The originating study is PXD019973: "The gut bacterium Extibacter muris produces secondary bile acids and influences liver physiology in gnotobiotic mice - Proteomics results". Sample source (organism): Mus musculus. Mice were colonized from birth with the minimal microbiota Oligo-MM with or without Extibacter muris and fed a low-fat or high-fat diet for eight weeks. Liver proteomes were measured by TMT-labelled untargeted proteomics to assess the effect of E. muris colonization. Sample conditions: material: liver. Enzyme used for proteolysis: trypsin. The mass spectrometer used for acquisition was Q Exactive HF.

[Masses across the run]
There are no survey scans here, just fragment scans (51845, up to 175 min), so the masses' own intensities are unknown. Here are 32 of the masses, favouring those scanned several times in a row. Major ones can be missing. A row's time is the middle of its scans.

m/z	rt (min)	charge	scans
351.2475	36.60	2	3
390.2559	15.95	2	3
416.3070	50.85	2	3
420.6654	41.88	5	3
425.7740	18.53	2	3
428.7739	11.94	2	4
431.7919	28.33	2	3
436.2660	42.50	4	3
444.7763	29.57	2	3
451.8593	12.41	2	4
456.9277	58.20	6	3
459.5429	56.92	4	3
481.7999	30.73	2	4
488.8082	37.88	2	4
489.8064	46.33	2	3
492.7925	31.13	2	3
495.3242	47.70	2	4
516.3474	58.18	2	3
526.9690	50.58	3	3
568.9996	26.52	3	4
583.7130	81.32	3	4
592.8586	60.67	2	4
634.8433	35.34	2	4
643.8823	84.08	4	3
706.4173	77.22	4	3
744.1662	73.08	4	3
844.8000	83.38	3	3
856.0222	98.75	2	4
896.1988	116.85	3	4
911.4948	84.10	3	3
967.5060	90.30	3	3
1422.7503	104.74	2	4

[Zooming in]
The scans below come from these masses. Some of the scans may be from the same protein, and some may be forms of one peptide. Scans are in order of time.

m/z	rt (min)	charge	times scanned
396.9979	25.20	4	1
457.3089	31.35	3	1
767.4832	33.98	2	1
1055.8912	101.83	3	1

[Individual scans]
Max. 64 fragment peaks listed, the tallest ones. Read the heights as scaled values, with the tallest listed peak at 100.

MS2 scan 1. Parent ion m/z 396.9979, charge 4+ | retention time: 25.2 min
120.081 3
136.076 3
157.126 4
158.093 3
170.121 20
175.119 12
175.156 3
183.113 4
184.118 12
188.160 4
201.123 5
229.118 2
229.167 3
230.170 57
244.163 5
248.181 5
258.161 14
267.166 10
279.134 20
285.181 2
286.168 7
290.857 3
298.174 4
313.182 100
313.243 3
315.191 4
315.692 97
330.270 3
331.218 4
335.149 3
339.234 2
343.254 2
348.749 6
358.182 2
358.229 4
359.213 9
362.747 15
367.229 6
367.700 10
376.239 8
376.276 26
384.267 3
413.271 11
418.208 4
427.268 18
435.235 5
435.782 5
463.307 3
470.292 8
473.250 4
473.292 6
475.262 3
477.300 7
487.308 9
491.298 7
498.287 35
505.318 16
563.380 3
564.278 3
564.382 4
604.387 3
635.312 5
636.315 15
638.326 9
Ions assigned: {"184.12": "b1^2", "230.17": "cleaved tag", "285.18": "b3^3", "339.23": "a1", "362.75": "b2^2", "367.23": "b1", "376.28": "y1", "427.27": "b3^2", "487.31": "y2-H2O", "491.30": "b4^2", "505.32": "y2", "604.39": "y3"}
Best match: [TMT6plex]-HK[TMT6plex]EQVEK[TMT6plex]
Match confidence: 0.99

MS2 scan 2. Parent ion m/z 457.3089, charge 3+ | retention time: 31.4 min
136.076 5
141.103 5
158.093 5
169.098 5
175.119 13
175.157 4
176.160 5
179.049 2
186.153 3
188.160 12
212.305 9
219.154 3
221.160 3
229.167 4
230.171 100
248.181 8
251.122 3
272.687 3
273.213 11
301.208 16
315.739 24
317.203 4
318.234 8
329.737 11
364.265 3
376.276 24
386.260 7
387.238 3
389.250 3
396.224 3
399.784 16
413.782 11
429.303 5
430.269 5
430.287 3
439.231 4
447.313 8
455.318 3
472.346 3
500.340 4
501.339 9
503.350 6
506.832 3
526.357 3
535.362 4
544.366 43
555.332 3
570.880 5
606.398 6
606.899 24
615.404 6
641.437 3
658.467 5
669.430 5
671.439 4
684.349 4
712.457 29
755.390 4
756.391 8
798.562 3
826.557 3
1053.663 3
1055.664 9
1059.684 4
Ions assigned: {"230.17": "cleaved tag", "272.69": "y3^2", "273.21": "a1", "301.21": "b1", "329.74": "b2^2", "376.28": "y1", "413.78": "b4^2", "429.30": "y2-H2O", "430.29": "y2-NH3", "447.31": "y2", "526.36": "y3-H2O", "535.36": "y6^2", "544.37": "y3", "615.40": "y4", "641.44": "b2-NH3", "658.47": "b2", "712.46": "y5", "798.56": "a4", "826.56": "b4"}
Best match: [TMT6plex]-AK[TMT6plex]PAPAK[TMT6plex]
Match confidence: 0.99

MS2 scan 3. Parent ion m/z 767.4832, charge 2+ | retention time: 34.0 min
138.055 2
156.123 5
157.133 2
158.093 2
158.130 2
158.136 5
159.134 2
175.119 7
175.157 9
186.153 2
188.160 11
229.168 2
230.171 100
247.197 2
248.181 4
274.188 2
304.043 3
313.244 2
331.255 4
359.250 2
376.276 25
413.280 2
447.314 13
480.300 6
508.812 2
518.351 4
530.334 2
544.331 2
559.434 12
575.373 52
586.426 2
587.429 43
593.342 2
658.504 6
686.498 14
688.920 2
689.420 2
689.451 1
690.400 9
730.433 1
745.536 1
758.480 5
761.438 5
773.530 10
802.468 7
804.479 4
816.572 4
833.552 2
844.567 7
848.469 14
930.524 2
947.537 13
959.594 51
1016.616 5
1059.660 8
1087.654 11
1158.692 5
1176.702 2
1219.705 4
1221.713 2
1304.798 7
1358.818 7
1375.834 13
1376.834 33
Ions assigned: {"230.17": "cleaved tag", "359.25": "y1-NH3", "376.28": "y1", "447.31": "y2", "480.30": "b5^2", "508.81": "b6^2", "518.35": "y3", "544.33": "b7^2", "559.43": "a1", "575.37": "y4", "587.43": "b1", "658.50": "a2", "686.50": "b2", "690.40": "y5", "745.54": "a3", "758.48": "parent-H2O^2", "761.44": "y6", "773.53": "b3", "816.57": "a4", "844.57": "b4", "848.47": "y7", "947.54": "y8", "959.59": "b5", "1016.62": "b6", "1059.66": "a7", "1087.65": "b7", "1158.69": "b8"}
Best match: [TMT6plex]-K[TMT6plex]VSADGAAK[TMT6plex]
Match confidence: 0.99

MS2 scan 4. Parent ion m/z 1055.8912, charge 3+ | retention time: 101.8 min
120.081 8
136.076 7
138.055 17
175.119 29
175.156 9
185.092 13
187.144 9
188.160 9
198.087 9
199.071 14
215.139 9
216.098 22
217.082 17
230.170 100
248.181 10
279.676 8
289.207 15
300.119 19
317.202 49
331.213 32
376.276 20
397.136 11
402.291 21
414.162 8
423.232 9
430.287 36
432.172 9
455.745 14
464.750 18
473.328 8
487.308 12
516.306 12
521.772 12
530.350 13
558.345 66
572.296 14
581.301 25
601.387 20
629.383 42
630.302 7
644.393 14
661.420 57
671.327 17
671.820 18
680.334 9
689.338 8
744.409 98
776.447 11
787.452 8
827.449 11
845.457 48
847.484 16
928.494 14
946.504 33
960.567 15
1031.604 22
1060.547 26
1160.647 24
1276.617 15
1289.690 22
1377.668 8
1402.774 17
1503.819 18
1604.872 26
Ions assigned: {"175.12": "y1", "187.14": "internal LT-CO", "198.09": "internal TN-H2O", "199.07": "internal DT-H2O", "215.14": "internal LT", "216.10": "internal TN", "217.08": "internal DT", "230.17": "cleaved tag", "289.21": "a1", "317.20": "b1", "331.21": "y3^2", "402.29": "a2", "430.29": "b2", "432.17": "internal DTTN", "487.31": "internal K[TMT6plex]E", "516.31": "y7^2", "530.35": "a3", "558.35": "b3", "601.39": "a4", "629.38": "b4", "644.39": "y3-NH3", "661.42": "y3", "744.41": "b5", "776.45": "y4", "827.45": "b6-H2O", "845.46": "b6", "847.48": "y5", "928.49": "b7-H2O", "946.50": "b7", "960.57": "y6", "1031.60": "y7", "1060.55": "b8", "1160.65": "y8", "1276.62": "b10", "1289.69": "y9", "1377.67": "b11", "1402.77": "y10", "1503.82": "y11", "1604.87": "y12"}
Best match: [TMT6plex]-SLQADTTNTDTALTTLEEALADK[TMT6plex]ER
Match confidence: 0.99

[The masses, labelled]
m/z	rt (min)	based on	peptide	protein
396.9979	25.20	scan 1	[TMT6plex]-HK[TMT6plex]EQVEK[TMT6plex]	Erc1
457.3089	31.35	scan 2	[TMT6plex]-AK[TMT6plex]PAPAK[TMT6plex]	Hmgn1
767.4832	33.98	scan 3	[TMT6plex]-K[TMT6plex]VSADGAAK[TMT6plex]	Hmgn1
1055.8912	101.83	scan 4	[TMT6plex]-SLQADTTNTDTALTTLEEALADK[TMT6plex]ER	Erc1

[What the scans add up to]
- Scans 1 and 4: 2 peptides of ELKS/Rab6-interacting/CAST family member 1 (Erc1, Q99MI1). These scans cover residues 603-627 and 802-808 of its 1120 residues.
- Scans 2 and 3: 2 peptides of Non-histone chromosomal protein HMG-14 (Hmgn1, P18608). These scans cover residues 5-13 and 25-31 of its 96 residues.